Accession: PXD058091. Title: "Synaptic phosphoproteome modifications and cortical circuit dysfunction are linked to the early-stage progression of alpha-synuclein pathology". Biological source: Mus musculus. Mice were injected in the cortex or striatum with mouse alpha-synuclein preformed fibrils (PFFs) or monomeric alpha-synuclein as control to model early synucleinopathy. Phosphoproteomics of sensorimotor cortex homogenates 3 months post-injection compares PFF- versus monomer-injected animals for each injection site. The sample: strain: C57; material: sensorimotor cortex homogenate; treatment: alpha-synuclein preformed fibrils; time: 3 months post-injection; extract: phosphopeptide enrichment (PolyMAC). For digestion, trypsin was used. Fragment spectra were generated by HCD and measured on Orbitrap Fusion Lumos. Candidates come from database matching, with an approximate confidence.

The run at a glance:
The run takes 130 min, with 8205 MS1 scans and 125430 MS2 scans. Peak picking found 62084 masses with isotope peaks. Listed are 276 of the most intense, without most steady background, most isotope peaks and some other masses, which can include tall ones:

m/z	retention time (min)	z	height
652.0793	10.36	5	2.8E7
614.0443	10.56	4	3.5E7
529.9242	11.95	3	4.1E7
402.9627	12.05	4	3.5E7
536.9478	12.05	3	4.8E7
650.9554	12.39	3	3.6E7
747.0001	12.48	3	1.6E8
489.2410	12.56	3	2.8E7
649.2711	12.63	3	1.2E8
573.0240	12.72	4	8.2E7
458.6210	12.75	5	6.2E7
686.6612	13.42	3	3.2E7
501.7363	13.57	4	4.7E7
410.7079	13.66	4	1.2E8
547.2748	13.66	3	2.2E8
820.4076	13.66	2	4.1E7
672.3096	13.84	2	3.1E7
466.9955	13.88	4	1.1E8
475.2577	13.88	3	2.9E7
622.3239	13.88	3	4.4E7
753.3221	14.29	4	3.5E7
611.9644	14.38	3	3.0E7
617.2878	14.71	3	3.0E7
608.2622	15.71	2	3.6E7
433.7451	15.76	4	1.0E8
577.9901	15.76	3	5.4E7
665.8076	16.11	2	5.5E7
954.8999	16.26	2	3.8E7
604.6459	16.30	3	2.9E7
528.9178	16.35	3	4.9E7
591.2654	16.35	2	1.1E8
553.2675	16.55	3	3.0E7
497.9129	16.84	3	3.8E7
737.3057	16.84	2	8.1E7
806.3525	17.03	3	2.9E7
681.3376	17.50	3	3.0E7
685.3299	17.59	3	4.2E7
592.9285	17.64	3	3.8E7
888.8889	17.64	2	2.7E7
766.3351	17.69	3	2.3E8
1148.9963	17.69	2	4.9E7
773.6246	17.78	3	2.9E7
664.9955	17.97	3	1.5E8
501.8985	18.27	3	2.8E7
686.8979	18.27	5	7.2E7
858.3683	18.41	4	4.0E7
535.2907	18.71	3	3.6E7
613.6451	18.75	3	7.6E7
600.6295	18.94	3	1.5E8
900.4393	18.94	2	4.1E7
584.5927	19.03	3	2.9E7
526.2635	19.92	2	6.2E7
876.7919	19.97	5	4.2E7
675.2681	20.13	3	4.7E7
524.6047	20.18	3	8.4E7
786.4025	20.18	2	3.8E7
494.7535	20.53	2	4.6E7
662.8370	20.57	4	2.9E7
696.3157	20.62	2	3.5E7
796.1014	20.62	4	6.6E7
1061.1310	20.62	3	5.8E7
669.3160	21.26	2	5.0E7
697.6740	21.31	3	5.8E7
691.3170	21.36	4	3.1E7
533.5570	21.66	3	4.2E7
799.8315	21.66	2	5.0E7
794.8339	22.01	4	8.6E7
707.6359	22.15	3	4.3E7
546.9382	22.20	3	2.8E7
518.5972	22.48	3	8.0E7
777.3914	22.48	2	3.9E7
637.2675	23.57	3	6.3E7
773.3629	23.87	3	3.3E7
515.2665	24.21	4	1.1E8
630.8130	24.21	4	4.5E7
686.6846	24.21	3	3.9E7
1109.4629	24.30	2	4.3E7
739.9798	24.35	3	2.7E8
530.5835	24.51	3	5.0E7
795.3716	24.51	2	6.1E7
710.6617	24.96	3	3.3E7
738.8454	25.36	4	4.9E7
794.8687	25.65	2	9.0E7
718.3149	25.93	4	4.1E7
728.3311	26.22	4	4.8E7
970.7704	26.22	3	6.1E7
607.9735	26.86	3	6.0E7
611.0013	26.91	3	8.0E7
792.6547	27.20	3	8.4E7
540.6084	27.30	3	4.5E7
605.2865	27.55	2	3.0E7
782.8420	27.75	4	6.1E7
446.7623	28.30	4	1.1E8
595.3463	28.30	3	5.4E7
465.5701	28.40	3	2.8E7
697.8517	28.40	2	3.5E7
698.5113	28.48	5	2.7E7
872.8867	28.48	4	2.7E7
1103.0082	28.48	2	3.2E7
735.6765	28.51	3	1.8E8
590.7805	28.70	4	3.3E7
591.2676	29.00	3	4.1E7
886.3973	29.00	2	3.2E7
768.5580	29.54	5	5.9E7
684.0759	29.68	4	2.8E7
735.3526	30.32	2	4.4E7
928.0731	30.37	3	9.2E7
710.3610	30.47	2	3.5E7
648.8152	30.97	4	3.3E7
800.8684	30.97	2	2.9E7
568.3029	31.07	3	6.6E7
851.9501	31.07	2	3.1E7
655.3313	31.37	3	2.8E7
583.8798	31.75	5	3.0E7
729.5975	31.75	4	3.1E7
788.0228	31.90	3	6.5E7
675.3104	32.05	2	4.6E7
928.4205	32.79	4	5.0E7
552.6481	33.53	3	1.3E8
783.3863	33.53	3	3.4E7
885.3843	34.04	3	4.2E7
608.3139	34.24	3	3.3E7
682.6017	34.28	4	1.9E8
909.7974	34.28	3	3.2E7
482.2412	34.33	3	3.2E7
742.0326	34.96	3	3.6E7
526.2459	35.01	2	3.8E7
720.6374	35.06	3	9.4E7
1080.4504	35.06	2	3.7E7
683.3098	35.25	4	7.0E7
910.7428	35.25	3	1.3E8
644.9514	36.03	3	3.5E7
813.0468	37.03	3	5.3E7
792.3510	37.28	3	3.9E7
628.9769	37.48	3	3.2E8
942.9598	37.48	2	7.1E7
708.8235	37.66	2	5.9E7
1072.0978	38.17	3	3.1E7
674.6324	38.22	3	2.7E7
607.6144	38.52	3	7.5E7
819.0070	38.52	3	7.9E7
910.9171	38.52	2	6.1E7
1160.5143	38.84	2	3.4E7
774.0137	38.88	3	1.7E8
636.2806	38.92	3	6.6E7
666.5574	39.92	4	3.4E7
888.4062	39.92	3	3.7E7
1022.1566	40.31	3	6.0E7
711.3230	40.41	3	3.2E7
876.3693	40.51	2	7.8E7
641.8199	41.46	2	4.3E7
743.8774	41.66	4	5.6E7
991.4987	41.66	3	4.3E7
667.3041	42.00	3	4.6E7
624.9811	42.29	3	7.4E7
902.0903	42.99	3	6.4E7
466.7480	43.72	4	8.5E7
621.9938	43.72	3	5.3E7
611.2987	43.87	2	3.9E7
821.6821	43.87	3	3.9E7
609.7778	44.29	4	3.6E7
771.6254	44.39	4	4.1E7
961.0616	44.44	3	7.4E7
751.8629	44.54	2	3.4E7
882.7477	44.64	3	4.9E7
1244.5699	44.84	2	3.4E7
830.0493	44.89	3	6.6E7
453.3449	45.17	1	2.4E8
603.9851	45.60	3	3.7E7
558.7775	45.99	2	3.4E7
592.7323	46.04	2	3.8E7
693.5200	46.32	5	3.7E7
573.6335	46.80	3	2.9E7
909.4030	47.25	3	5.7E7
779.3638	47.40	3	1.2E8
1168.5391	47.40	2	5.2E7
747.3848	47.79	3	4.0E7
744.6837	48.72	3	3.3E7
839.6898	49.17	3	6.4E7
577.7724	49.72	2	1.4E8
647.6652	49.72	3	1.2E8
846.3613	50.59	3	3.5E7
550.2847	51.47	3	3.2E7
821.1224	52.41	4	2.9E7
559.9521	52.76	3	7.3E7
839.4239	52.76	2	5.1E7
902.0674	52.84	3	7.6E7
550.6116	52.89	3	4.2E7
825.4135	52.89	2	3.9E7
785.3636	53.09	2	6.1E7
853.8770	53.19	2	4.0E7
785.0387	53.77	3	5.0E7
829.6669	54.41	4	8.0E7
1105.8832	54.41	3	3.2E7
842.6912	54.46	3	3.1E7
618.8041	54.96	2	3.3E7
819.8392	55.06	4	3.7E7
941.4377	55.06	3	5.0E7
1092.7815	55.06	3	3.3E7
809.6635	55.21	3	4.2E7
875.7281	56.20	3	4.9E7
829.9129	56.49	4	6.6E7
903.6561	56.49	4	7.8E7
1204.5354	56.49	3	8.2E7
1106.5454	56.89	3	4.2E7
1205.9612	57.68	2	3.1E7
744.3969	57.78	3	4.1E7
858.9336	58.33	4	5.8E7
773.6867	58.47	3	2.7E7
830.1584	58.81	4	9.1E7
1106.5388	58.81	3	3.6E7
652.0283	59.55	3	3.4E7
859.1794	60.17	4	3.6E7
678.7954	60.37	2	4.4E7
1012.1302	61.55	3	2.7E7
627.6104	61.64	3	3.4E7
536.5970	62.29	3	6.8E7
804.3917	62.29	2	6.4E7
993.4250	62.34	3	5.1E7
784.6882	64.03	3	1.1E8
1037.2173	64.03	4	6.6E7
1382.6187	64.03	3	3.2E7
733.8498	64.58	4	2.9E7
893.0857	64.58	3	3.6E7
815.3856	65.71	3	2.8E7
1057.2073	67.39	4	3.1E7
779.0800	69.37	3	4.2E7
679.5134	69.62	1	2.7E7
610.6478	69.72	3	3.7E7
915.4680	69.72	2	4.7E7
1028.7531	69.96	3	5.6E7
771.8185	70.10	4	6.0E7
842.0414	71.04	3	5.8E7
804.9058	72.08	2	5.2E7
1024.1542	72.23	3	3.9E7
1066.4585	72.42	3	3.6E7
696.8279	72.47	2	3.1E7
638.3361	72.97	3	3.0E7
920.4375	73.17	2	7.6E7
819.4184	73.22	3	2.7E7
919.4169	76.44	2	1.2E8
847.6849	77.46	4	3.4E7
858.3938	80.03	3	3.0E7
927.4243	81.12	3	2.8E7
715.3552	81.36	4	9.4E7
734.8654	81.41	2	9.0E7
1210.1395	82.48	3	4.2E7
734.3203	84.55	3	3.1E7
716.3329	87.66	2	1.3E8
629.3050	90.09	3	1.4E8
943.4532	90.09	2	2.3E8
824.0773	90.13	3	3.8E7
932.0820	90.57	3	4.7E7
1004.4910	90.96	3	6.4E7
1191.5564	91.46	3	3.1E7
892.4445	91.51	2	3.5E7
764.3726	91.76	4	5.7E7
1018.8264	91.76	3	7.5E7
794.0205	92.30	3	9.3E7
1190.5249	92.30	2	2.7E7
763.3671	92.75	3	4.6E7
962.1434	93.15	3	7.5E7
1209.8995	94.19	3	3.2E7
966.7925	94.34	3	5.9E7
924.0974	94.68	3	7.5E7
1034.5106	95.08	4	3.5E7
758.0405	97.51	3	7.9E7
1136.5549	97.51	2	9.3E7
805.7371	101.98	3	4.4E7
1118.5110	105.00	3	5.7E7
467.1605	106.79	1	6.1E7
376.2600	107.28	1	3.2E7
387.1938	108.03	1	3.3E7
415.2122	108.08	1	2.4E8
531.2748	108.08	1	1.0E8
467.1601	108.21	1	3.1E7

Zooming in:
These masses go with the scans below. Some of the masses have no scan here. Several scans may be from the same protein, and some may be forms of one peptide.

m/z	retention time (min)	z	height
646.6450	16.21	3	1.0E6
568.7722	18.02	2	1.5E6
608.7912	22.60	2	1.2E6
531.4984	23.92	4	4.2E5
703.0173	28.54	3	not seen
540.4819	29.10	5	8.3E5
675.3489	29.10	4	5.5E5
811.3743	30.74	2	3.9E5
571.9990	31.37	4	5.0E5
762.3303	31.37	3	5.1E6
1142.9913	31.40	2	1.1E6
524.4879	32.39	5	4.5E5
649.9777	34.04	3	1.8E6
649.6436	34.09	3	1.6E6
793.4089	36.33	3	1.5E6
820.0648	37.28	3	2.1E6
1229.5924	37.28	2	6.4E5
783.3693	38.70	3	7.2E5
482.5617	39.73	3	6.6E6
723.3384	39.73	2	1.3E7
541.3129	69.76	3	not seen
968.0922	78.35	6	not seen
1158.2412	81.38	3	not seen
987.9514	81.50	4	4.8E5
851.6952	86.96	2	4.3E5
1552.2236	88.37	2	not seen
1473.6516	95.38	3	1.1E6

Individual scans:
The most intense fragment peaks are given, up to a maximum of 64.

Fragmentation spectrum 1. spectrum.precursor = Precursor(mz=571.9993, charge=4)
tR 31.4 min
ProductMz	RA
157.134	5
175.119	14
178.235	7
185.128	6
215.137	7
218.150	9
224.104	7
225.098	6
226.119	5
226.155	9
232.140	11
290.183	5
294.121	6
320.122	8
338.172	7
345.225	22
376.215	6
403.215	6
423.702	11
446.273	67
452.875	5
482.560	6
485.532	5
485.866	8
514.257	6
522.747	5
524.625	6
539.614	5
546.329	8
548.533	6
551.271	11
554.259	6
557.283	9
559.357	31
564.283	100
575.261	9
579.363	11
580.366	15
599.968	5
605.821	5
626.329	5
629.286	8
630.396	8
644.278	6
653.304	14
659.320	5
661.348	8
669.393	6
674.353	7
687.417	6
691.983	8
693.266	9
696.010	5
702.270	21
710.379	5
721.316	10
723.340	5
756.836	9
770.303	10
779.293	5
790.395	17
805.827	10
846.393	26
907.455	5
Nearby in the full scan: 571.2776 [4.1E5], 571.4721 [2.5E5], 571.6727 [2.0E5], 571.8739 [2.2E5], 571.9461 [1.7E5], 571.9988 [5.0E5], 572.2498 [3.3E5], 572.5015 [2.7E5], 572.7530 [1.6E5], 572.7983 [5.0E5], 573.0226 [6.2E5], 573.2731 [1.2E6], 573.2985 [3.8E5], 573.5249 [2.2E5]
Possible peptides:
1) DAS(+79.97)PGRGSHSQSSS(+79.97)PGALTLGR - speculative
2) DASPGRGSHS(+79.97)QSSS(+79.97)PGALTLGR - speculative
3) DAS(+79.97)PGRGSHSQSS(+79.97)SPGALTLGR - speculative
4) DASPGRGSHSQS(+79.97)SS(+79.97)PGALTLGR - speculative
Source protein: Synapsin-1 (Syn1, O88935), if the peptide is right
Annotation (first sequence): y4 = 446.273 | y5 = 559.357 | y3 = 345.225 | b14-H3PO4²⁺ = 702.270 | y1 = 175.119 | y2 = 232.140 | b12-H3PO4²⁺ = 575.261 | y6 = 630.396 | y7 = 687.417 | y11-H2O²⁺ = 554.259 | int PGA = 226.119

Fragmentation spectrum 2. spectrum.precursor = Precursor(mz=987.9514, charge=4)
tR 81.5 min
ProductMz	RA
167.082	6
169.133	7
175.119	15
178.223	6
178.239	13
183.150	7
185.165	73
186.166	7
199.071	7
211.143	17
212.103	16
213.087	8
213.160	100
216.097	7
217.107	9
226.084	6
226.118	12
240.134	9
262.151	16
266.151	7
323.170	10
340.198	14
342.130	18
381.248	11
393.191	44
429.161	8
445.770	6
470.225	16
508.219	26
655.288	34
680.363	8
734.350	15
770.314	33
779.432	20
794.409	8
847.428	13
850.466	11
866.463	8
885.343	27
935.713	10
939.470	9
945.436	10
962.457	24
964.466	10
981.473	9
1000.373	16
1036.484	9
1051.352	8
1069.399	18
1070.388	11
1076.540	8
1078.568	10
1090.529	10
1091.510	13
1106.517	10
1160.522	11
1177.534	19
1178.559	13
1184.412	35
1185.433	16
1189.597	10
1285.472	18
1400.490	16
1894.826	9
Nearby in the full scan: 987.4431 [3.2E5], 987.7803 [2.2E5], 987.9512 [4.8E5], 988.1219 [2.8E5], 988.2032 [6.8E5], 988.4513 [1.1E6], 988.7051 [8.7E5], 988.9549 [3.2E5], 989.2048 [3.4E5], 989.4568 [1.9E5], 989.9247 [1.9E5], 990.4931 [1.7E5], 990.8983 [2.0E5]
Possible peptides:
1) LVVPNKGYSSLDQSPDEKPLVALDTDS(+79.97)DDDFDMSR - good
Source protein: Protein FAM219A (Fam219a, Q9D772)
Annotation: b2 = 213.160 | a2 = 185.165 | y3 = 393.191 | y10-H3PO4 = 1184.412 | y5 = 655.288 | y6 = 770.314 | y7 = 885.343 | y4 = 508.219 | y9-H3PO4 = 1069.399 | y11-H3PO4 = 1285.472 | int PDE = 342.130 | int PL = 211.143 | int PDEK = 470.225 | y2 = 262.151 | y8 = 1000.373 | int PN = 212.103 | y12-H3PO4 = 1400.490 | y1 = 175.119 | int PNK = 340.198 | int PLVA = 381.248 | int SPDE = 429.161 | int PDEKPL = 680.363 | int PD = 213.087 | int QS = 216.097 | int PL-CO = 183.150 | a2 M+1 = 186.166

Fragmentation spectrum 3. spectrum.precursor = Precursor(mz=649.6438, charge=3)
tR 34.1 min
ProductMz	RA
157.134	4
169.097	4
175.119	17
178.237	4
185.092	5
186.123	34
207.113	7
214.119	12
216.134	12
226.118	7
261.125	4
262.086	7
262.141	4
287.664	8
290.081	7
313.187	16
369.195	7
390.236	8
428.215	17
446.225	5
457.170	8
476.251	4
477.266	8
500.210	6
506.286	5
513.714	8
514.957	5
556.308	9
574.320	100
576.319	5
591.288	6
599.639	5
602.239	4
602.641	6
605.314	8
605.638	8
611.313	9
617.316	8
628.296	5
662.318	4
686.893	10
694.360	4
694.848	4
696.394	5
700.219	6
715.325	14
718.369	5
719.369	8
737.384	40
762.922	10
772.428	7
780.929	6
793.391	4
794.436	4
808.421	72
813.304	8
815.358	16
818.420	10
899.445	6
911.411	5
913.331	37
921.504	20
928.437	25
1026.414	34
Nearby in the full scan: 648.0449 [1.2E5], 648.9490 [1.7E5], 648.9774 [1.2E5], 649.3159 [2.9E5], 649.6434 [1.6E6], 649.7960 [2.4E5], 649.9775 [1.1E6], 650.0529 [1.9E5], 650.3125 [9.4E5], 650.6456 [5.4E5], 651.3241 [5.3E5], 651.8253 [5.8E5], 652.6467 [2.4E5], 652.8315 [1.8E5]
Possible peptides:
1) NVS(+79.97)KSDSDLIAYPSKDK - tentative
2) NVSKS(+79.97)DSDLIAYPSKDK - speculative
3) NVSKSDS(+79.97)DLIAYPSKDK - speculative
Source protein: Ankyrin repeat and sterile alpha motif domain-containing protein 1B (Anks1b, Q8BIZ1)
Annotation (first sequence): y5 = 574.320 | y7 = 808.421 | y6 = 737.384 | b8 = 913.331 | a2 = 186.123 | b9 = 1026.414 | b9-H3PO4 = 928.437 | y8 = 921.504 | int PSKD = 428.215 | b8-H3PO4 = 815.358 | int PSK = 313.187 | b2 = 214.119 | int KS = 216.134 | y15-H3PO4²⁺ = 818.420 | y5-H2O = 556.308 | y5²⁺ = 287.664 | y4 = 477.266 | y6-H2O = 719.369 | y3 = 390.236 | b8²⁺ = 457.170 | b9²⁺ = 513.714 | y6²⁺ = 369.195 | int PS = 185.092 | int YPSK = 476.251 | y2 = 262.141 | int YP = 261.125

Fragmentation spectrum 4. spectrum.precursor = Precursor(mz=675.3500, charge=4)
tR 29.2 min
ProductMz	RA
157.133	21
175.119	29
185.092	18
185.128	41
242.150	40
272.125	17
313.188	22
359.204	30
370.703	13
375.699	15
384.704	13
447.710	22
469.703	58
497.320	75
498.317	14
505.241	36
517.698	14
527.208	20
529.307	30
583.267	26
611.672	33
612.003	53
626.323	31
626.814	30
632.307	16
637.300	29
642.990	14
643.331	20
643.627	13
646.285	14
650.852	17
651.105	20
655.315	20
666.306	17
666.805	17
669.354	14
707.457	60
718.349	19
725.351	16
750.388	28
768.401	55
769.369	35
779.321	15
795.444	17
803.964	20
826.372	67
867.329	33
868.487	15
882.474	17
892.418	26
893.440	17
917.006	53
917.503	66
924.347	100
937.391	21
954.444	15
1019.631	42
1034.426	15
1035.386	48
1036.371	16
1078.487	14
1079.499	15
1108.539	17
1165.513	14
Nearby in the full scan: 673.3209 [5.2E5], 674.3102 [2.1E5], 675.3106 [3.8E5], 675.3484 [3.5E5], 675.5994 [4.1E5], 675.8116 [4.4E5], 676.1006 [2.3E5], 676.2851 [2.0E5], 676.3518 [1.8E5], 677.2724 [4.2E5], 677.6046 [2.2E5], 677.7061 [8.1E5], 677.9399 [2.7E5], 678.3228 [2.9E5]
Possible peptides:
1) KGGHSSTLPES(+79.97)FENKPSKPIPKPR - good
Source protein: Ankyrin repeat and sterile alpha motif domain-containing protein 1B (Anks1b, Q8BIZ1)
Annotation: y4 = 497.320 | y16-H3PO4²⁺ M+1 = 917.503 | y6 = 707.457 | b8 = 768.401 | y16-H3PO4²⁺ = 917.006 | y9 = 1019.631 | y1 = 175.119 | b7-H2O = 637.300 | b8-H2O = 750.388 | int KPS = 313.188 | p-H3PO4⁴⁺ M+1 = 651.105 | y14-H3PO4²⁺ = 803.964 | b7 = 655.315 | p-H3PO4⁴⁺ = 650.852 | b8-H2O²⁺ = 375.699 | y15-H3PO4²⁺ = 868.487 | b8²⁺ = 384.704

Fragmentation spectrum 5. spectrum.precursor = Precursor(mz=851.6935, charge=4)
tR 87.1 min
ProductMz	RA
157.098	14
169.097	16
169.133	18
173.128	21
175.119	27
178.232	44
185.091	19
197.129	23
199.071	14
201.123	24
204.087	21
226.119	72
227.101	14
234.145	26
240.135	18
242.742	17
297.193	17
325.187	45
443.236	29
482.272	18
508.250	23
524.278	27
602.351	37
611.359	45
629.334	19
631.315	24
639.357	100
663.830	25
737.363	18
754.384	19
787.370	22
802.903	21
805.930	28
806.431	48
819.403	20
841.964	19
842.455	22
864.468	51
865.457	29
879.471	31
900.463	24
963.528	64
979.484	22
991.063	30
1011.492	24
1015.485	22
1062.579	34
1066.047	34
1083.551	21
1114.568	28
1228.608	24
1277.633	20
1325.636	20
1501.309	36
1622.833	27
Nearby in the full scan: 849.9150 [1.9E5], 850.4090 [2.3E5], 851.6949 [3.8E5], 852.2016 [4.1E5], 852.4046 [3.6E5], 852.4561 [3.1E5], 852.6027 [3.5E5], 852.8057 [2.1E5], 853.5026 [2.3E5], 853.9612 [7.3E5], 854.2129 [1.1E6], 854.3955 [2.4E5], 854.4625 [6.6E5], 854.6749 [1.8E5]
Possible peptides:
1) RASAGPVPGAVVIAEGLHPSLPSPTGNST(+79.97)PLGTSK via the M+1 peak - speculative
2) RASAGPVPGAVVIAEGLHPSLPS(+79.97)PTGNSTPLGTSK via the M+1 peak - speculative
3) RASAGPVPGAVVIAEGLHPSLPSPTGNS(+79.97)TPLGTSK via the M+1 peak - speculative
4) RASAGPVPGAVVIAEGLHPSLPSPT(+79.97)GNSTPLGTSK via the M+1 peak - speculative
Source protein: TBC1 domain family member 10B (Tbc1d10b, Q8BHL3), if the peptide is right
Annotation (first sequence): b7 = 639.357 | int AGP = 226.119 | b11 = 963.528 | b10 = 864.468 | int AGPV = 325.187 | a7 = 611.359 | y6 = 602.351 | b5 = 443.236 | y17-H3PO4 = 1622.833 | y2 = 234.145 | y13-H3PO4 = 1228.608 | b18²⁺ = 841.964 | b11²⁺ = 482.272

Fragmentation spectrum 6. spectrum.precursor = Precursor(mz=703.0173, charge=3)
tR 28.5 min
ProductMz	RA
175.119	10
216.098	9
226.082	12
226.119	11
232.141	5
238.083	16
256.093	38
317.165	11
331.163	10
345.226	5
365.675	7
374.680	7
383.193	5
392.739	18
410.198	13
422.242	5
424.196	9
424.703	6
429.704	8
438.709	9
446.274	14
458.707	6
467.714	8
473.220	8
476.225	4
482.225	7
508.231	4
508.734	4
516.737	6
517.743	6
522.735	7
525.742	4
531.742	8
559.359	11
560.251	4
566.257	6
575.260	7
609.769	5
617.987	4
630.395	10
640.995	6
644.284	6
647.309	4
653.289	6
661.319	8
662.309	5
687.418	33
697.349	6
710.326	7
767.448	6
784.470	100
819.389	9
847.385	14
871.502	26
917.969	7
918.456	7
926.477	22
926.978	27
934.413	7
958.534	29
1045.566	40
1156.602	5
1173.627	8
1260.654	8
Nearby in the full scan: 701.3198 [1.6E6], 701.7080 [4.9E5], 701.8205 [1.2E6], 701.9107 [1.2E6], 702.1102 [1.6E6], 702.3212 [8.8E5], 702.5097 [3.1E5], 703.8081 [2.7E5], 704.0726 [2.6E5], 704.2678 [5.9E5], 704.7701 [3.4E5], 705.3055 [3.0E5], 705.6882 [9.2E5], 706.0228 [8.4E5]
Possible peptides:
1) DAS(-18.01)PGRGSHSQSSSPGALTLGR - fair
2) D(-18.01)ASPGRGSHSQSSSPGALTLGR - speculative
Source protein: Synapsin-1 (Syn1, O88935)
Annotation (first sequence): y8 = 784.470 | y11 = 1045.566 | b3 = 256.093 | y7 = 687.418 | y10 = 958.534 | y19²⁺ M+1 = 926.978 | y9 = 871.502 | y19²⁺ = 926.477 | y8²⁺ = 392.739 | b3-H2O = 238.083 | y4 = 446.274 | b9 = 847.385 | y5 = 559.359 | int PGA = 226.119 | y6 = 630.395 | y1 = 175.119 | b9²⁺ = 424.196 | a9 = 819.389 | int SQ = 216.098 | b10²⁺ = 467.714 | b11²⁺ = 531.742 | y12 = 1173.627 | y13 = 1260.654 | b8 = 710.326 | b11-H2O²⁺ = 522.735 | b12²⁺ = 575.260 | b10 = 934.413 | y19-NH3²⁺ = 917.969 | y20³⁺ = 640.995 | b14-H2O²⁺ = 653.289 | y8-NH3 = 767.448 | b12-H2O²⁺ = 566.257 | b10-H2O²⁺ = 458.707 | y3 = 345.226 | y2 = 232.141 | y12-NH3 = 1156.602 | b13-H2O²⁺ = 609.769 | y19³⁺ = 617.987

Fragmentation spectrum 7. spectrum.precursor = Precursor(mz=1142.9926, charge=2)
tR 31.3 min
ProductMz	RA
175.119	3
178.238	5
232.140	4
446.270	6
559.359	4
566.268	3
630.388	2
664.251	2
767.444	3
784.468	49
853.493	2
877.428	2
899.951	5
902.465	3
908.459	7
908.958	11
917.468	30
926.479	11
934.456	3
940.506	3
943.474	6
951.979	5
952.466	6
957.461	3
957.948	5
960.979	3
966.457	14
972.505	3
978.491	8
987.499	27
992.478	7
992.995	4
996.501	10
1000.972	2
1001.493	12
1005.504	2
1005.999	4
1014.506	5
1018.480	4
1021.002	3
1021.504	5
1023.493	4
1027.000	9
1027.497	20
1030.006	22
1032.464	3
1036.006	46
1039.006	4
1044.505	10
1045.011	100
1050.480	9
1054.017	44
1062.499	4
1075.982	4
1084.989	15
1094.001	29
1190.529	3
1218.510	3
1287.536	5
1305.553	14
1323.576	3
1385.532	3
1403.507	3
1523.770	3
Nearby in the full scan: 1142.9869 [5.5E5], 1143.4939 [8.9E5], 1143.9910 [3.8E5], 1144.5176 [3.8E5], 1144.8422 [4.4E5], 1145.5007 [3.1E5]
Possible peptides:
1) DAS(+79.97)PGRGSHSQSSS(+79.97)PGALTLGR - good
Source protein: Synapsin-1 (Syn1, O88935)
Annotation: y8 = 784.468 | y19-H3PO4²⁺ = 917.468 | p-H3PO4²⁺ = 1094.001 | y19²⁺ = 966.457 | y4 = 446.270 | y19-NH3²⁺ = 957.948 | y2 = 232.140 | y5 = 559.359 | y13-NH3 = 1323.576 | y9-NH3 = 934.456 | b6-H3PO4 = 566.268 | y1 = 175.119 | y16-H3PO4 = 1523.770 | y8-NH3 = 767.444 | y10-H3PO4 = 940.506 | y19-H2O²⁺ = 957.461 | b14-H3PO4 = 1403.507 | y9-H3PO4 = 853.493 | y20-H3PO4²⁺ = 1000.972 | y6 = 630.388 | b6 = 664.251

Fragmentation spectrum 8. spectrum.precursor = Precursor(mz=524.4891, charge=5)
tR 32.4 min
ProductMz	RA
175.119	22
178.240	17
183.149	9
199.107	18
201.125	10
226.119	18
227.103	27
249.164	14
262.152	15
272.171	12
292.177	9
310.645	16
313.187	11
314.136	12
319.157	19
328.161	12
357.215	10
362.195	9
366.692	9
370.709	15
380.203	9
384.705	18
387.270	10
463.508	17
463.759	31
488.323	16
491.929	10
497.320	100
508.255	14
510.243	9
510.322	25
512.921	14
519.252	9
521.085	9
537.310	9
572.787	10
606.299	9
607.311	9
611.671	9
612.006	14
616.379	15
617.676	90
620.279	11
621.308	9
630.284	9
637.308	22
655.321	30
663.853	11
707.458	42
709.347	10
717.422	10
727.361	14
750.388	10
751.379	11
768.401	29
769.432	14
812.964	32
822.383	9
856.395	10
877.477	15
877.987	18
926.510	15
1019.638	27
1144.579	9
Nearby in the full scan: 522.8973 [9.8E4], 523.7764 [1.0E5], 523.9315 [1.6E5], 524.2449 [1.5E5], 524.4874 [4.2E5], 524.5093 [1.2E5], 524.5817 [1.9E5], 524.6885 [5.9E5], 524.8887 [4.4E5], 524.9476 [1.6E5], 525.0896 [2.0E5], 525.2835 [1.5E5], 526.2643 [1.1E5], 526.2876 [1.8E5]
Relative to scan 4, the neutral mass is about 79.96 Da lighter. The peaks in common include that scan's b7, b8, b8²⁺, y1, y4, y6 and y9.
Possible peptides:
1) KGGHSSTLPESFENKPSKPIPKPR - good
Source protein: Ankyrin repeat and sterile alpha motif domain-containing protein 1B (Anks1b, Q8BIZ1)
Annotation: y4 = 497.320 | y16³⁺ = 617.676 | y6 = 707.458 | y14²⁺ = 812.964 | b7 = 655.321 | b8 = 768.401 | int PE = 227.103 | y9 = 1019.638 | y9²⁺ = 510.322 | b7-H2O = 637.308 | y1 = 175.119 | b7-H2O²⁺ = 319.157 | b8²⁺ = 384.705 | int PE-CO = 199.107 | b3-NH3 = 226.119 | y15²⁺ = 877.477 | y4²⁺ = 249.164 | int PES = 314.136 | y2 = 272.171 | b7²⁺ = 328.161 | int KPS = 313.187 | b8-NH3 = 751.379 | b8-H2O = 750.388 | b4-H2O = 362.195 | p-NH3⁵⁺ = 521.085 | b4 = 380.203

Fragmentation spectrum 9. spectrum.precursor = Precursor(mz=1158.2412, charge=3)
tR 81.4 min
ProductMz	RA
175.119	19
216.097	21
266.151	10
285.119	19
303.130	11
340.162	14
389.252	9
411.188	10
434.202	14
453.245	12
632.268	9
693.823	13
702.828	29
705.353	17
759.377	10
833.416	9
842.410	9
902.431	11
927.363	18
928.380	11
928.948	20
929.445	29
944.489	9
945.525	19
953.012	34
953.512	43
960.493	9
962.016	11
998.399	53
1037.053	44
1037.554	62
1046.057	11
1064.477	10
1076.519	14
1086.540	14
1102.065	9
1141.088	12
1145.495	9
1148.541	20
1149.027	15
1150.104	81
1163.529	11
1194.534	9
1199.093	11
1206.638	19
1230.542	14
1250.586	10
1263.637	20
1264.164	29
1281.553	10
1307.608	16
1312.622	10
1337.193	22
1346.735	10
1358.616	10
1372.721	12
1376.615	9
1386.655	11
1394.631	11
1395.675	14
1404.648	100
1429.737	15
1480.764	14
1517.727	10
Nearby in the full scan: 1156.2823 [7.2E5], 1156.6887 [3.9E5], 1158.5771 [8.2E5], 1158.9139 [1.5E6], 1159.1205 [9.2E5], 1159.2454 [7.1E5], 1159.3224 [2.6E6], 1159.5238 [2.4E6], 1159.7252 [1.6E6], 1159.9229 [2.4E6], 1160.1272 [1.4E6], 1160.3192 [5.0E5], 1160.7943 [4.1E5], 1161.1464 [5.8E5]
Possible peptides:
1) SQSLTNAFNLPEPAPPRPSLS(+79.97)QDEVKAETIR - tentative
2) SQSLTNAFNLPEPAPPRPS(+79.97)LSQDEVKAETIR - tentative
Source protein: Synapsin-1 (Syn1, O88935)
Annotation (first sequence): y21-H3PO4²⁺ = 1150.104 | y19-H3PO4²⁺ M+1 = 1037.554 | y19-H3PO4²⁺ = 1037.053 | y17-H3PO4²⁺ M+1 = 953.512 | y17-H3PO4²⁺ = 953.012 | y24-H3PO4²⁺ = 1337.193 | b2 = 216.097 | y8 = 945.525 | y1 = 175.119 | b3-H2O = 285.119 | y22-H3PO4²⁺ = 1206.638 | y26-H3PO4²⁺ = 1429.737 | y29³⁺ = 1086.540 | int TNAF = 434.202 | y25-H3PO4²⁺ = 1372.721 | b3 = 303.130 | y21²⁺ = 1199.093 | int PAP = 266.151 | y3 = 389.252

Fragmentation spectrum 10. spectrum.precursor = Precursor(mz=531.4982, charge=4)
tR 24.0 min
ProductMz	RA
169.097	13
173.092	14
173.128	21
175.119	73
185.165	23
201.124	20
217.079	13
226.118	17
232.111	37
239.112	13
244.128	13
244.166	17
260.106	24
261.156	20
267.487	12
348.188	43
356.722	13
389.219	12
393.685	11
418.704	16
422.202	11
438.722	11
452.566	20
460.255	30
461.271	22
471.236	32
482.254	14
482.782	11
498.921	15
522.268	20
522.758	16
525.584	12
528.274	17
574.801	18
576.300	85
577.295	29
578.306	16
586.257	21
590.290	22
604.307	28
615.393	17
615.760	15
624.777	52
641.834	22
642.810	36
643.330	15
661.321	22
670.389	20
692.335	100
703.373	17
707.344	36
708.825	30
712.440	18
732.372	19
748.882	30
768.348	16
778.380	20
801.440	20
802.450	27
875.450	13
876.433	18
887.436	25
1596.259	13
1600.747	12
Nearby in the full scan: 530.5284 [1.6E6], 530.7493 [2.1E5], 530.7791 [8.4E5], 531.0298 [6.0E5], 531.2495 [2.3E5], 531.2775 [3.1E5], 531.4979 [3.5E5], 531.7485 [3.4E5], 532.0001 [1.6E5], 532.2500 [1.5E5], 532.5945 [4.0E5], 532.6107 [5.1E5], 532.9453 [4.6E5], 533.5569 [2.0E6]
Possible peptides:
1) HTHIDKPDC(+57.02)SGPAMDISNK - firm
Source protein: Transmembrane 9 superfamily member 2 (Tm9sf2, P58021)
Annotation: y5 = 576.300 | b11²⁺ = 624.777 | y3 = 348.188 | y6 = 707.344 | b13²⁺ = 708.825 | y4 = 461.271 | y7 = 778.380 | y2 = 261.156 | b6 = 732.372 | int GPA = 226.118 | b11-H2O²⁺ = 615.760 | b2 = 239.112 | y2-NH3 = 244.128

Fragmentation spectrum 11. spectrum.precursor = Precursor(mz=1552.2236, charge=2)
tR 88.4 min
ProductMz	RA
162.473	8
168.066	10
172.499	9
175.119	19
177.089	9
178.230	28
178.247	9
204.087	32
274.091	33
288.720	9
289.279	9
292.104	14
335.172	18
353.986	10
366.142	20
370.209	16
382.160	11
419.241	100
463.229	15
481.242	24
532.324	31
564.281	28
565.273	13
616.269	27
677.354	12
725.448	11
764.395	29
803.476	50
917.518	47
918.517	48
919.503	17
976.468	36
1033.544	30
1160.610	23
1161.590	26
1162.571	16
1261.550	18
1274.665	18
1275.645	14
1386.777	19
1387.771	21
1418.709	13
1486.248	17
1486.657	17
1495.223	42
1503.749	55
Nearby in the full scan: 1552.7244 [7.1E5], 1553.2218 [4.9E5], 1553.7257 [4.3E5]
Possible peptides:
1) PGPTQT(+79.97)LSPNGENNNDIIQDN(+0.98)GTIIPFR - good
Source protein: Microtubule-associated protein RP/EB family member 2 (Mapre2, Q8R001)
Annotation: y3 = 419.241 | y7 = 803.476 | y8 = 918.517 | y4 = 532.324 | y9 = 1033.544 | b8-H3PO4 = 764.395 | b6-H3PO4 = 564.281 | y10 = 1161.590 | b5 = 481.242 | y12 = 1387.771 | y1 = 175.119 | y11 = 1274.665 | b4-H2O = 335.172 | b5-H2O = 463.229 | b7-H3PO4 = 677.354

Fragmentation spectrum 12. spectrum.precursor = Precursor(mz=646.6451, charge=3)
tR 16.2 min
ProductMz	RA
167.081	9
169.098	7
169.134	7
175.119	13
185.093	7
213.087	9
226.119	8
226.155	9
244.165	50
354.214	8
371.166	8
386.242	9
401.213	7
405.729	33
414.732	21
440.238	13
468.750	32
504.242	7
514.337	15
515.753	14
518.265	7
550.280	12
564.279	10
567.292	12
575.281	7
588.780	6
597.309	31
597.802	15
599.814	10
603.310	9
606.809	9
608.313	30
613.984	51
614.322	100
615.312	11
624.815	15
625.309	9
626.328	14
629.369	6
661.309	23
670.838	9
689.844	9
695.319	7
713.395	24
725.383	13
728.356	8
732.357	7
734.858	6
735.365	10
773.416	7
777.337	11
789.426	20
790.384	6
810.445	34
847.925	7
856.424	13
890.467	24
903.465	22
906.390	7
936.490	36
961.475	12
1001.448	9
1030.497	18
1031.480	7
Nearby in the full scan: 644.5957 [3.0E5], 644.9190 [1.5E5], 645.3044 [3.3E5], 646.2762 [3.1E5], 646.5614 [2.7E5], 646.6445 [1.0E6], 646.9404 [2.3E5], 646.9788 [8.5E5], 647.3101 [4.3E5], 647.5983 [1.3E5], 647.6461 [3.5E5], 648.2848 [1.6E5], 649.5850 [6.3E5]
Possible peptides:
1) KGSLKN(+0.98)GSMGS(+79.97)PVNQQPK - good
Source protein: Protein FAM219A (Fam219a, Q9D772)
Annotation: y5 = 614.322 | p-H3PO4³⁺ = 613.984 | y2 = 244.165 | y9-H3PO4 = 936.490 | y7 = 810.445 | y7²⁺ = 405.729 | y9-H3PO4²⁺ = 468.750 | y5-NH3 = 597.309 | y6 = 713.395 | b11-H3PO4 = 1030.497 | b5 = 514.337 | b11-H3PO4²⁺ = 515.753 | y8-H3PO4²⁺ = 440.238 | y17-H3PO4²⁺ = 856.424 | b10 = 961.475 | int PVNQQ = 567.292 | b15-H3PO4²⁺ M+1 = 735.365 | b12-H3PO4²⁺ = 564.279 | y2-H2O = 226.155 | b14-H3PO4²⁺ = 670.838 | b4 = 386.242 | int NQQ = 371.166 | y3-H2O = 354.214 | int QP = 226.119 | b8 = 773.416 | b2-NH3 = 169.098 | b6 = 629.369 | b15-H3PO4²⁺ = 734.858

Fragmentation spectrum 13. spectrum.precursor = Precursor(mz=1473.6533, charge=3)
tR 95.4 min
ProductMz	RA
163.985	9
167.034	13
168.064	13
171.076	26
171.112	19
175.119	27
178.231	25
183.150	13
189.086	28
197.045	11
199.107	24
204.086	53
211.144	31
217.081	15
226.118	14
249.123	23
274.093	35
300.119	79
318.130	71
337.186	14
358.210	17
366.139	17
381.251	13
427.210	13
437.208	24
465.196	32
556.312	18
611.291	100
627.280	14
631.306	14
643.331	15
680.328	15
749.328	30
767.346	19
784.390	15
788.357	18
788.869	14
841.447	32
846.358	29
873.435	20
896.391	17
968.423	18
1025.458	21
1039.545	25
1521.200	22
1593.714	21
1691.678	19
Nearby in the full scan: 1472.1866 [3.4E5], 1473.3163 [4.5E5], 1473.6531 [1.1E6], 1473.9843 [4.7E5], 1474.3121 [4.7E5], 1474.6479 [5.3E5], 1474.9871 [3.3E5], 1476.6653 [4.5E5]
Possible peptides:
1) TSEFPTPLFSGPLEPVAC(+57.02)GSVISEGS(+79.97)PLTEQEESS(+79.97)PSHDR via the M+1 peak - speculative
2) TSEFPTPLFS(+79.97)GPLEPVAC(+57.02)GSVISEGSPLTEQEESS(+79.97)PSHDR via the M+1 peak - speculative
3) TSEFPTPLFSGPLEPVAC(+57.02)GS(+79.97)VISEGSPLTEQEESS(+79.97)PSHDR via the M+1 peak - speculative
4) TSEFPTPLFSGPLEPVAC(+57.02)GSVIS(+79.97)EGSPLTEQEESS(+79.97)PSHDR via the M+1 peak - speculative
Source protein: SRSF protein kinase 2 (Srpk2, O54781), if the peptide is right
Annotation (first sequence): y5 = 611.291 | b3-H2O = 300.119 | b3 = 318.130 | b4 = 465.196 | int PL = 211.144 | y14²⁺ = 846.358 | b2 = 189.086 | y1 = 175.119 | b2-H2O = 171.076 | int PT = 199.107 | y14-H3PO4 = 1593.714 | b8 = 873.435 | y7-H3PO4 = 767.346 | int VA = 171.112 | y14 = 1691.678 | int PTPLF = 556.312 | int PLF = 358.210 | y8-H3PO4 = 896.391 | int SE = 217.081 | y3 = 427.210 | int PL-CO = 183.150

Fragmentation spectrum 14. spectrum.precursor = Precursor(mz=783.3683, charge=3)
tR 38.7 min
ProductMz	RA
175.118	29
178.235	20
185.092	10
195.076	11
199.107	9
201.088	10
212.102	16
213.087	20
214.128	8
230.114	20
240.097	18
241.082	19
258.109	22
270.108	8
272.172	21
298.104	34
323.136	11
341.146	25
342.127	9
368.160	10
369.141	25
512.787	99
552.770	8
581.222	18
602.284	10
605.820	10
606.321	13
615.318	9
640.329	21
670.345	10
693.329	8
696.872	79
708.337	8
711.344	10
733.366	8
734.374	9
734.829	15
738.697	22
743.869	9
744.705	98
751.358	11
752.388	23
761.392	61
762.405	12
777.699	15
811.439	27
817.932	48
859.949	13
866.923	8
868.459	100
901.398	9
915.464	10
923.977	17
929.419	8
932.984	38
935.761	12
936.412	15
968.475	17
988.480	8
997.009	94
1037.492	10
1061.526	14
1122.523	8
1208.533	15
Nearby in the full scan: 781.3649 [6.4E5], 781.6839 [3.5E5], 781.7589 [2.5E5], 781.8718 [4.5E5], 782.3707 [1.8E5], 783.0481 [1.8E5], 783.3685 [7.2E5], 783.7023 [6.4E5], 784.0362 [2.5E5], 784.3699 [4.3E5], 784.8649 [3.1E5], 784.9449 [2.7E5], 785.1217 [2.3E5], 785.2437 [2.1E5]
Possible peptides:
1) QEGAETLELS(+79.97)ADGRPVTTHTR - firm
Source protein: Vesicular glutamate transporter 1 (Slc17a7, Q3TXX4)
Annotation: y16-H3PO4²⁺ = 868.459 | y9²⁺ = 512.787 | y19-H3PO4²⁺ = 997.009 | y13-H3PO4²⁺ = 696.872 | y14-H3PO4²⁺ = 761.392 | y15-H3PO4²⁺ = 817.932 | y17-H3PO4²⁺ = 932.984 | b3-NH3 = 298.104 | y1 = 175.118 | y7 = 811.439 | b4-NH3 = 369.141 | b2 = 258.109 | y12-H3PO4²⁺ = 640.329 | a2 = 230.114 | b2-NH3 = 241.082 | b2-H2O = 240.097 | p-NH3³⁺ = 777.699 | y20-H3PO4²⁺ = 1061.526 | y11²⁺ M+1 = 606.321 | b7-H2O = 711.344 | b4-H2O = 368.160 | int AE = 201.088 | y11²⁺ = 605.820 | y19-NH3²⁺ = 1037.492 | y5 = 615.318 | y15²⁺ = 866.923 | int GR = 214.128

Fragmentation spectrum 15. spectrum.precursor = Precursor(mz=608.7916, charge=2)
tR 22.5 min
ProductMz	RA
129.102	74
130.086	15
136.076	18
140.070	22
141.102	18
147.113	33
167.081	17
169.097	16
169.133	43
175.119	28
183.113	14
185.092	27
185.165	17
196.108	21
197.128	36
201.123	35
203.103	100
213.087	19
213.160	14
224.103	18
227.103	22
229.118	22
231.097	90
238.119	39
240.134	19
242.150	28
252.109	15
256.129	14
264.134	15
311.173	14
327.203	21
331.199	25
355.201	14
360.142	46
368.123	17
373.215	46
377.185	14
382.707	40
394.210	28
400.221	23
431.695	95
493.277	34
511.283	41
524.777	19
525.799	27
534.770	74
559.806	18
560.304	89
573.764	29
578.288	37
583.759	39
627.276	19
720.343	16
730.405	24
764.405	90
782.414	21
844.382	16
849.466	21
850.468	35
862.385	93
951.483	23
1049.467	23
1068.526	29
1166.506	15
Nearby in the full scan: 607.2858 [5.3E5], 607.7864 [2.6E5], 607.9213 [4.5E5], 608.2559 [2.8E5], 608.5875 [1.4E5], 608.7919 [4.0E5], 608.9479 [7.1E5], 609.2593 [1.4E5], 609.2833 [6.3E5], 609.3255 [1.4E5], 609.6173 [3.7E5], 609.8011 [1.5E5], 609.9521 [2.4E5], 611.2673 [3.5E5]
Possible peptides:
1) ASPVPGPGT(+79.97)PTR - good
Source protein: TBC1 domain family member 10B (Tbc1d10b, Q8BHL3)
Annotation: y8²⁺ = 431.695 | y8 = 862.385 | y8-H3PO4 = 764.405 | y3 = 373.215 | y8-H3PO4²⁺ = 382.707 | b3-H2O = 238.119 | y1 = 175.119 | a4 = 327.203 | p-H3PO4²⁺ = 559.806 | y8-H2O = 844.382 | b3 = 256.129 | b4 = 355.201

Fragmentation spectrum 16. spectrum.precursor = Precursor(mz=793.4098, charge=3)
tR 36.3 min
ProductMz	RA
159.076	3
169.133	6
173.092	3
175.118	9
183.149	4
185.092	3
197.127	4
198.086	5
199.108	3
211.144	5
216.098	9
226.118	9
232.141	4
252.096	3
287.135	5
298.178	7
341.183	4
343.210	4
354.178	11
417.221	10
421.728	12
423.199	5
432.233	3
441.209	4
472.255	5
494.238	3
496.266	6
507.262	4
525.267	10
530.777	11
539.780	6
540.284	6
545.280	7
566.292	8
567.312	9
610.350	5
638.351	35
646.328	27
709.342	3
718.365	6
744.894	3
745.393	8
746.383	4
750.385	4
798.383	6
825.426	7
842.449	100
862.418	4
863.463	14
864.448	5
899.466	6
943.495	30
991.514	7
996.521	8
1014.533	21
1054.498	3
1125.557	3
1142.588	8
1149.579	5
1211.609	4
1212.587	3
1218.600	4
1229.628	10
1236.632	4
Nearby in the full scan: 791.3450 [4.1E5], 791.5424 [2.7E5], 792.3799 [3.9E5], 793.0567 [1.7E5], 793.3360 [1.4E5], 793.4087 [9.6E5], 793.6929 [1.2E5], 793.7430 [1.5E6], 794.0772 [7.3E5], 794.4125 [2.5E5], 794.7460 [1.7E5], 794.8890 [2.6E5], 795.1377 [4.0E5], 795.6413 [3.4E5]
Possible peptides:
1) LPSPTAAPQQSASQATPVTQGQGR - firm
Source protein: Synapsin-1 (Syn1, O88935)
Annotation: y8 = 842.449 | b7 = 638.351 | y9 = 943.495 | y6 = 646.328 | y10 = 1014.533 | b9 = 863.463 | y8²⁺ = 421.728 | int PQQ = 354.178 | int PSPTAA = 525.267 | y12 = 1229.628 | y4 = 417.221 | int QS = 216.098 | y1 = 175.118 | int PQ = 226.118 | b6 = 567.312 | int PTAAPQ = 566.292 | y11 = 1142.588 | y7 = 745.393 | y10-H2O = 996.521 | b10 = 991.514 | b3 = 298.178 | y5 = 545.280 | y8-NH3 = 825.426 | int PV-CO = 169.133 | int QS-H2O = 198.086 | y9²⁺ = 472.255 | b2 = 211.144 | b12 = 1149.579 | int QSA = 287.135 | int PTAA = 341.183 | y12-H2O = 1211.609 | int PQQS = 441.209 | y2 = 232.141 | int PV = 197.127 | y17-NH3²⁺ = 862.418 | b13-H2O = 1218.600 | b13 = 1236.632 | a2 = 183.149 | int SA = 159.076 | int TA = 173.092 | int PT = 199.108 | y11-NH3 = 1125.557 | y12-NH3 = 1212.587 | int PS = 185.092

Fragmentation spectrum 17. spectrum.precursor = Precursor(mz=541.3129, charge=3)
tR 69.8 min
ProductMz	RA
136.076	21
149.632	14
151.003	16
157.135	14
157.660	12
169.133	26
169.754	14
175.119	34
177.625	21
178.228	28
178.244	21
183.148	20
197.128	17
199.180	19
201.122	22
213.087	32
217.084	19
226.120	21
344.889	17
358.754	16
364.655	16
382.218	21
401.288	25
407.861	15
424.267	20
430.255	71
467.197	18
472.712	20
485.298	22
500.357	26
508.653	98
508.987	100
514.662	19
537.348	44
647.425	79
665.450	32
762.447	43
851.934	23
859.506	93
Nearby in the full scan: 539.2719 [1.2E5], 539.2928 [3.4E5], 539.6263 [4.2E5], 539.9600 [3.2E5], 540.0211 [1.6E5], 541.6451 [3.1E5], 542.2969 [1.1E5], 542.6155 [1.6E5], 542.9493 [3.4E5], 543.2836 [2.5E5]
Possible peptides:
1) VVRS(+79.97)LKPDFVLIR - firm
Source protein: Synapsin-1 (Syn1, O88935)
Annotation: p-H3PO4³⁺ M+1 = 508.987 | p-H3PO4³⁺ = 508.653 | y7 = 859.506 | y5 = 647.425 | y7²⁺ = 430.255 | b5-H3PO4 = 537.348 | y6 = 762.447 | y1 = 175.119 | b6-H3PO4 = 665.450 | int PD = 213.087 | y4 = 500.357 | y3 = 401.288 | y8-H2O²⁺ = 485.298 | b6²⁺ = 382.218 | b4-H3PO4 = 424.267

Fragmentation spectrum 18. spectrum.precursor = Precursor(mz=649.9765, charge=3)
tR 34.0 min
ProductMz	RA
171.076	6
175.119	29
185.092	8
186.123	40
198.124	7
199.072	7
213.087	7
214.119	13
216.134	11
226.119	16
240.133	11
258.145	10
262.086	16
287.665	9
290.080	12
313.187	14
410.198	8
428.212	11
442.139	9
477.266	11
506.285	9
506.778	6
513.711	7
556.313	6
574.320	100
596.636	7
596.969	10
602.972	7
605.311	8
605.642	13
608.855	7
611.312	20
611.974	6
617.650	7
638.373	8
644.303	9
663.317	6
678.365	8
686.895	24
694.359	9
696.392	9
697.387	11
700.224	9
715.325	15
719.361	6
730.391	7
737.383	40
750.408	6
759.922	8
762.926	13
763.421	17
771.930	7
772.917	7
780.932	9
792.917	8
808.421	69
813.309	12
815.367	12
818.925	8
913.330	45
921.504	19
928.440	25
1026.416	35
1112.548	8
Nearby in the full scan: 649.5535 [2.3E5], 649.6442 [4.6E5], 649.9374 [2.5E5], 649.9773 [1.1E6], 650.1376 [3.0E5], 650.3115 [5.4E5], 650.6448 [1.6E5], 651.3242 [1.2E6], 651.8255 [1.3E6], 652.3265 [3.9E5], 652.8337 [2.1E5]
Possible peptides:
1) NVS(+79.97)KSDSDLIAYPSKDK via the M+1 peak - speculative
2) NVSKS(+79.97)DSDLIAYPSKDK via the M+1 peak - speculative
3) NVSKSDS(+79.97)DLIAYPSKDK via the M+1 peak - speculative
Source protein: Ankyrin repeat and sterile alpha motif domain-containing protein 1B (Anks1b, Q8BIZ1)
Annotation (first sequence): y5 = 574.320 | y7 = 808.421 | b8 = 913.330 | a2 = 186.123 | y6 = 737.383 | b9 = 1026.416 | b9-H3PO4 = 928.440 | y8 = 921.504 | int PSK = 313.187 | b2 = 214.119 | y4 = 477.266 | int KS = 216.134 | int PSKD = 428.212 | y5²⁺ = 287.665 | int PS = 185.092 | b9²⁺ = 513.711 | int KS-H2O = 198.124 | y5-H2O = 556.313

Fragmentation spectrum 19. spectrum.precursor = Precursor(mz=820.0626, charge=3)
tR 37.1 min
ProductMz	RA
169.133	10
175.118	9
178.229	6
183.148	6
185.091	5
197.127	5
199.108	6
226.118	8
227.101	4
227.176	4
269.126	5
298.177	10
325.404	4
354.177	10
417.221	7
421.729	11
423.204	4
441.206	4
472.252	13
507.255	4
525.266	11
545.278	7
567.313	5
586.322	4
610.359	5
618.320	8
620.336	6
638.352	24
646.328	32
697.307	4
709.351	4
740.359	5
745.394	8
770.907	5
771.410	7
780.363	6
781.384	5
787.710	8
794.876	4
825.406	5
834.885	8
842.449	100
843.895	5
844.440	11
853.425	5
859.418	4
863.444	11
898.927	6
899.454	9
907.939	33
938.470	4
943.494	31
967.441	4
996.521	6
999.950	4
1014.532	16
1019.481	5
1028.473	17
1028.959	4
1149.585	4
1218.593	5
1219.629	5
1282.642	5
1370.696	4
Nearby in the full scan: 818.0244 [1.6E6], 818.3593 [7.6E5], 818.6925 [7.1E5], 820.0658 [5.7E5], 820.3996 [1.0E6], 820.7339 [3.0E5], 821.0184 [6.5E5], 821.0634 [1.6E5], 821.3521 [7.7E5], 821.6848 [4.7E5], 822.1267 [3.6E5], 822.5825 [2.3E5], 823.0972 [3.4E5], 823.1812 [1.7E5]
Compared with scan 16, the neutral mass is about 79.96 Da heavier. The peaks in common include scan 16's y5, y6, y7, y8, y8²⁺, y9, y9²⁺ and y10.
Possible peptides:
1) LPSPTAAPQQSAS(+79.97)QATPVTQGQGR - good
2) LPSPTAAPQQS(+79.97)ASQATPVTQGQGR - speculative
Source protein: Synapsin-1 (Syn1, O88935)
Annotation (first sequence): y8 = 842.449 | y6 = 646.328 | y9 = 943.494 | b7 = 638.352 | y10 = 1014.532 | y9²⁺ = 472.252 | y8²⁺ = 421.729 | int PSPTAA = 525.266 | int PV-CO = 169.133 | int PQQ = 354.177 | b3 = 298.177 | y1 = 175.118 | y7 = 745.394 | int PQ = 226.118 | y4 = 417.221 | y5 = 545.278 | b7-H2O = 620.336 | a2 = 183.148 | y10-H2O = 996.521 | int PT = 199.108 | b6 = 567.313 | a7 = 610.359 | int PS = 185.091 | int PV = 197.127 | y13-H3PO4 = 1282.642 | int PQQS = 441.206 | b12 = 1149.585

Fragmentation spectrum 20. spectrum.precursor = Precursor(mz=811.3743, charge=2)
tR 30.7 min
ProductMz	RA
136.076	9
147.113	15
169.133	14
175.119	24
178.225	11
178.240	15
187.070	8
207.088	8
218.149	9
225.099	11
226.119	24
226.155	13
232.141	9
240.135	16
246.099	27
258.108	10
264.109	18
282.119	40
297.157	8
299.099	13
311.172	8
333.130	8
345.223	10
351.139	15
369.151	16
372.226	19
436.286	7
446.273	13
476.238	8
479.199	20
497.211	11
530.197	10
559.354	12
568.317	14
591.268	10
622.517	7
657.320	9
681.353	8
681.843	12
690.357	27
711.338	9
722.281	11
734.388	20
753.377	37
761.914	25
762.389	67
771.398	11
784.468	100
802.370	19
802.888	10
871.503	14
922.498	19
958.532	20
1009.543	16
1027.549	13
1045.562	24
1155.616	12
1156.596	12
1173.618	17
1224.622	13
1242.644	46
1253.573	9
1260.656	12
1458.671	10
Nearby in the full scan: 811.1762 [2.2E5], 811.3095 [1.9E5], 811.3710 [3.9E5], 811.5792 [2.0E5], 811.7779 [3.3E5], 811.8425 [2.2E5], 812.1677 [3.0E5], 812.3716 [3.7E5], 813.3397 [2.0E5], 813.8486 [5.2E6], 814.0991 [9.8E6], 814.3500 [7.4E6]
Relative to scan 7, this peptide measures about 663.24 Da lighter. Shared peaks include that scan's y1, y2, y4, y5 and y8.
Possible peptides:
1) GSHSQS(+79.97)SSPGALTLGR - good
2) GSHS(+79.97)QSSSPGALTLGR - speculative
Source protein: Synapsin-1 (Syn1, O88935)
Annotation (first sequence): y8 = 784.468 | p-H3PO4²⁺ = 762.389 | y13-H3PO4 = 1242.644 | b3 = 282.119 | y14-H3PO4²⁺ = 690.357 | int PGA = 226.119 | y1 = 175.119 | b5-H2O = 479.199 | y10 = 958.532 | p-H2O²⁺ = 802.370 | b3-H2O = 264.109 | b4 = 369.151 | b4-H2O = 351.139 | y9 = 871.503 | y11-H3PO4 = 1027.549 | y4 = 446.273 | y12-H3PO4 = 1155.616 | y5 = 559.354 | b5 = 497.211 | int SH = 225.099 | y3 = 345.223 | y12 = 1253.573 | y2 = 232.141 | int SH-H2O = 207.088

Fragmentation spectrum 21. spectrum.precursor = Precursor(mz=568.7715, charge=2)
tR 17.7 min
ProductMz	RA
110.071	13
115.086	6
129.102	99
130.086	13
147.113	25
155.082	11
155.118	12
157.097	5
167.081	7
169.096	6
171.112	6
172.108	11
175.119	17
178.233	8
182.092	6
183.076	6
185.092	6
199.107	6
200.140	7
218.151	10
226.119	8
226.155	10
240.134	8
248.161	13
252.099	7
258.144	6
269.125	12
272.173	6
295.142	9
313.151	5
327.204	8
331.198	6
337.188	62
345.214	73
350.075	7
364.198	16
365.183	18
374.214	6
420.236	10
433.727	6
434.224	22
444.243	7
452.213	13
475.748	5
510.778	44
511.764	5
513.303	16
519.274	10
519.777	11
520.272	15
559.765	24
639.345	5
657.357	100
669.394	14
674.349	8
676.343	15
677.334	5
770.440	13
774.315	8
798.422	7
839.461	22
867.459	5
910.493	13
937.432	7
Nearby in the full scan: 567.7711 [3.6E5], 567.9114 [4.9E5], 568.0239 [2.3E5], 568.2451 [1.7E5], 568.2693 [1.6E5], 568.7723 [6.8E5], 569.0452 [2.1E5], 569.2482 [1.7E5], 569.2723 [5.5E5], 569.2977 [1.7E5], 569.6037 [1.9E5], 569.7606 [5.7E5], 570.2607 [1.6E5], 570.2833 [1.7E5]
Possible peptides:
1) QAS(+79.97)ISGPAPTK - firm
Source protein: Synapsin-1 (Syn1, O88935)
Annotation: y7 = 657.357 | y1-H2O = 129.102 | y3 = 345.214 | y1 = 147.113 | p-H2O²⁺ = 559.765 | y9-H3PO4 = 839.461 | y5 = 513.303 | y1-NH3 = 130.086 | y8 = 770.440 | y10-H3PO4 = 910.493 | y2 = 248.161 | b3-H3PO4 = 269.125 | int GP = 155.082 | a2 = 172.108 | y9-H3PO4²⁺ = 420.236 | int ISG-H2O = 240.134 | y3-H2O = 327.204 | int GPA = 226.119 | b8-H2O = 774.315 | b3-NH3 = 350.075 | y9 = 937.432 | b2-H2O = 182.092 | int ISG = 258.144 | int PT = 199.107 | b2-NH3 = 183.076 | int PT-CO = 171.112 | int PA = 169.096 | y7-H2O = 639.345 | int SGPA = 313.151

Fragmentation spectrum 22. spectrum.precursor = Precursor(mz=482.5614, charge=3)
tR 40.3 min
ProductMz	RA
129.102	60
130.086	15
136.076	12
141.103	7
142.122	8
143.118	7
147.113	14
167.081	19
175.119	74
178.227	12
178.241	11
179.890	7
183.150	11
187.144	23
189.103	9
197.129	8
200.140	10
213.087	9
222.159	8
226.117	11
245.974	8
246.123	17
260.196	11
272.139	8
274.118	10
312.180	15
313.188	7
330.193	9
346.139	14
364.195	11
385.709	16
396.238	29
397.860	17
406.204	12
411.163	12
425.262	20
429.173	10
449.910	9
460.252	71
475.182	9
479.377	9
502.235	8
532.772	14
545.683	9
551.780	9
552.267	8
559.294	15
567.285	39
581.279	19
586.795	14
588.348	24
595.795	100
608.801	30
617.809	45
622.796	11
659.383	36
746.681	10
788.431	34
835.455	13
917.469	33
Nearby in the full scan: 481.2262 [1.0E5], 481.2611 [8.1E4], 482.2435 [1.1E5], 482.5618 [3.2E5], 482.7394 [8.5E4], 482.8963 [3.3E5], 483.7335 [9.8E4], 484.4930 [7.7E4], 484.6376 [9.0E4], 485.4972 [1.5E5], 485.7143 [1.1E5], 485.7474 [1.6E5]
Possible peptides:
1) ITS(+79.97)FEEAKGLDR - good
2) IT(+79.97)SFEEAKGLDR - speculative
Source protein: Protein phosphatase 3 catalytic subunit alpha (Ppp3ca, P63328)
Annotation (first sequence): y1 = 175.119 | y4 = 460.252 | y11-H3PO4²⁺ = 617.809 | y10-H3PO4²⁺ = 567.285 | y6 = 659.383 | y7 = 788.431 | y8 = 917.469 | y5 = 588.348 | a2 = 187.144 | y7-H2O²⁺ = 385.709 | y9²⁺ = 532.772 | y6²⁺ = 330.193 | b2-H2O = 197.129

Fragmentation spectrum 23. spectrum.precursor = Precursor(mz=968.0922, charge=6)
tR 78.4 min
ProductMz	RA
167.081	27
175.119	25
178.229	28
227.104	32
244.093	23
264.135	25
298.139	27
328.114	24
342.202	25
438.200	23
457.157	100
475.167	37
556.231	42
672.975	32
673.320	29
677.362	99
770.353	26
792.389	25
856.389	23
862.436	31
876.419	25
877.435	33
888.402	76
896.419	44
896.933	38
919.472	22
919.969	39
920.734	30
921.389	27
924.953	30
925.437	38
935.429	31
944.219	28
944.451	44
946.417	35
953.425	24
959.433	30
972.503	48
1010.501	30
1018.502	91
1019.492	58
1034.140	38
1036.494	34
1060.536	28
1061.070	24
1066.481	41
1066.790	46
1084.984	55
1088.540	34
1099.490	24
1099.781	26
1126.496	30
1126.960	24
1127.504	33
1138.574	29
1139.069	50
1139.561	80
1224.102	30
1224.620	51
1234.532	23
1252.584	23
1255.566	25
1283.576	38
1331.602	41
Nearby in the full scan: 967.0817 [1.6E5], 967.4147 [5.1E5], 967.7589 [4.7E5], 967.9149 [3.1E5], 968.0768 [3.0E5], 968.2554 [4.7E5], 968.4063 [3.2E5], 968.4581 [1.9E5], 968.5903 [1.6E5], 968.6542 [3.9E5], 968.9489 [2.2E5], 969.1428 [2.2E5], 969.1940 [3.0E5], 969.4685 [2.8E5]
Possible peptides: none found

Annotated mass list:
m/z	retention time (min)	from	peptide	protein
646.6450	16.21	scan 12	KGSLKN(+0.98)GSMGS(+79.97)PVNQQPK	Fam219a
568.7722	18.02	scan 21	QAS(+79.97)ISGPAPTK	Syn1
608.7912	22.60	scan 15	ASPVPGPGT(+79.97)PTR	Tbc1d10b
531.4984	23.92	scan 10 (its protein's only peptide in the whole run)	HTHIDKPDC(+57.02)SGPAMDISNK	Tm9sf2 (rests on one peptide)
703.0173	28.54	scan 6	DAS(-18.01)PGRGSHSQSSSPGALTLGR (site uncertain)	Syn1
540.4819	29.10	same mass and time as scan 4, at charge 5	KGGHSSTLPES(+79.97)FENKPSKPIPKPR	Anks1b
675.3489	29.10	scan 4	KGGHSSTLPES(+79.97)FENKPSKPIPKPR	Anks1b
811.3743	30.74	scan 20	GSHSQS(+79.97)SSPGALTLGR (site uncertain)	Syn1
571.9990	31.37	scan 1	DAS(+79.97)PGRGSHSQSSS(+79.97)PGALTLGR (only a guess)	Syn1, if the peptide is right
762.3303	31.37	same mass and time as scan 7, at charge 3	DAS(+79.97)PGRGSHSQSSS(+79.97)PGALTLGR	Syn1
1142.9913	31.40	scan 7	DAS(+79.97)PGRGSHSQSSS(+79.97)PGALTLGR	Syn1
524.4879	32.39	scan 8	KGGHSSTLPESFENKPSKPIPKPR	Anks1b
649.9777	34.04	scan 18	NVS(+79.97)KSDSDLIAYPSKDK via the M+1 peak (site uncertain)	Anks1b
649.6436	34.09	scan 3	NVS(+79.97)KSDSDLIAYPSKDK (site uncertain)	Anks1b
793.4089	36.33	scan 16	LPSPTAAPQQSASQATPVTQGQGR	Syn1
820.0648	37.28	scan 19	LPSPTAAPQQSAS(+79.97)QATPVTQGQGR (site uncertain)	Syn1
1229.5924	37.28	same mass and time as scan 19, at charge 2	LPSPTAAPQQSAS(+79.97)QATPVTQGQGR (site uncertain)	Syn1
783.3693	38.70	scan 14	QEGAETLELS(+79.97)ADGRPVTTHTR	Slc17a7
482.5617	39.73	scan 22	ITS(+79.97)FEEAKGLDR (site uncertain)	Ppp3ca
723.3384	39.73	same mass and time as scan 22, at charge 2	ITS(+79.97)FEEAKGLDR (site uncertain)	Ppp3ca
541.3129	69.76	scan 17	VVRS(+79.97)LKPDFVLIR	Syn1
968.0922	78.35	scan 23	unknown	-
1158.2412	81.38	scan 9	SQSLTNAFNLPEPAPPRPSLS(+79.97)QDEVKAETIR (site uncertain)	Syn1
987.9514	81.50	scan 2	LVVPNKGYSSLDQSPDEKPLVALDTDS(+79.97)DDDFDMSR	Fam219a
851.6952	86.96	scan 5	RASAGPVPGAVVIAEGLHPSLPSPTGNST(+79.97)PLGTSK via the M+1 peak (only a guess)	Tbc1d10b, if the peptide is right
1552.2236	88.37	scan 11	PGPTQT(+79.97)LSPNGENNNDIIQDN(+0.98)GTIIPFR	Mapre2
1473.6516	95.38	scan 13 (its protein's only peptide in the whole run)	TSEFPTPLFSGPLEPVAC(+57.02)GSVISEGS(+79.97)PLTEQEESS(+79.97)PSHDR via the M+1 peak (only a guess)	Srpk2, if the peptide is right (rests on one peptide)

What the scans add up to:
- Scans 2 and 12: 2 peptides of Protein FAM219A (Fam219a, Q9D772). These scans cover residues 34-51 and 61-95 of its 157 residues.
- Scans 3, 4, 8 and 18: 2 peptides of Ankyrin repeat and sterile alpha motif domain-containing protein 1B (Anks1b, Q8BIZ1). These scans cover residues 734-750 and 1193-1216 of its 1259 residues.
- Scans 6, 7, 9, 16, 17, 19, 20 and 21: 6 peptides of Synapsin-1 (Syn1, O88935). These scans cover residues 174-186, 425-446, 508-531, 566-576 and 664-694 of its 706 residues. Scan 1 may belong here too.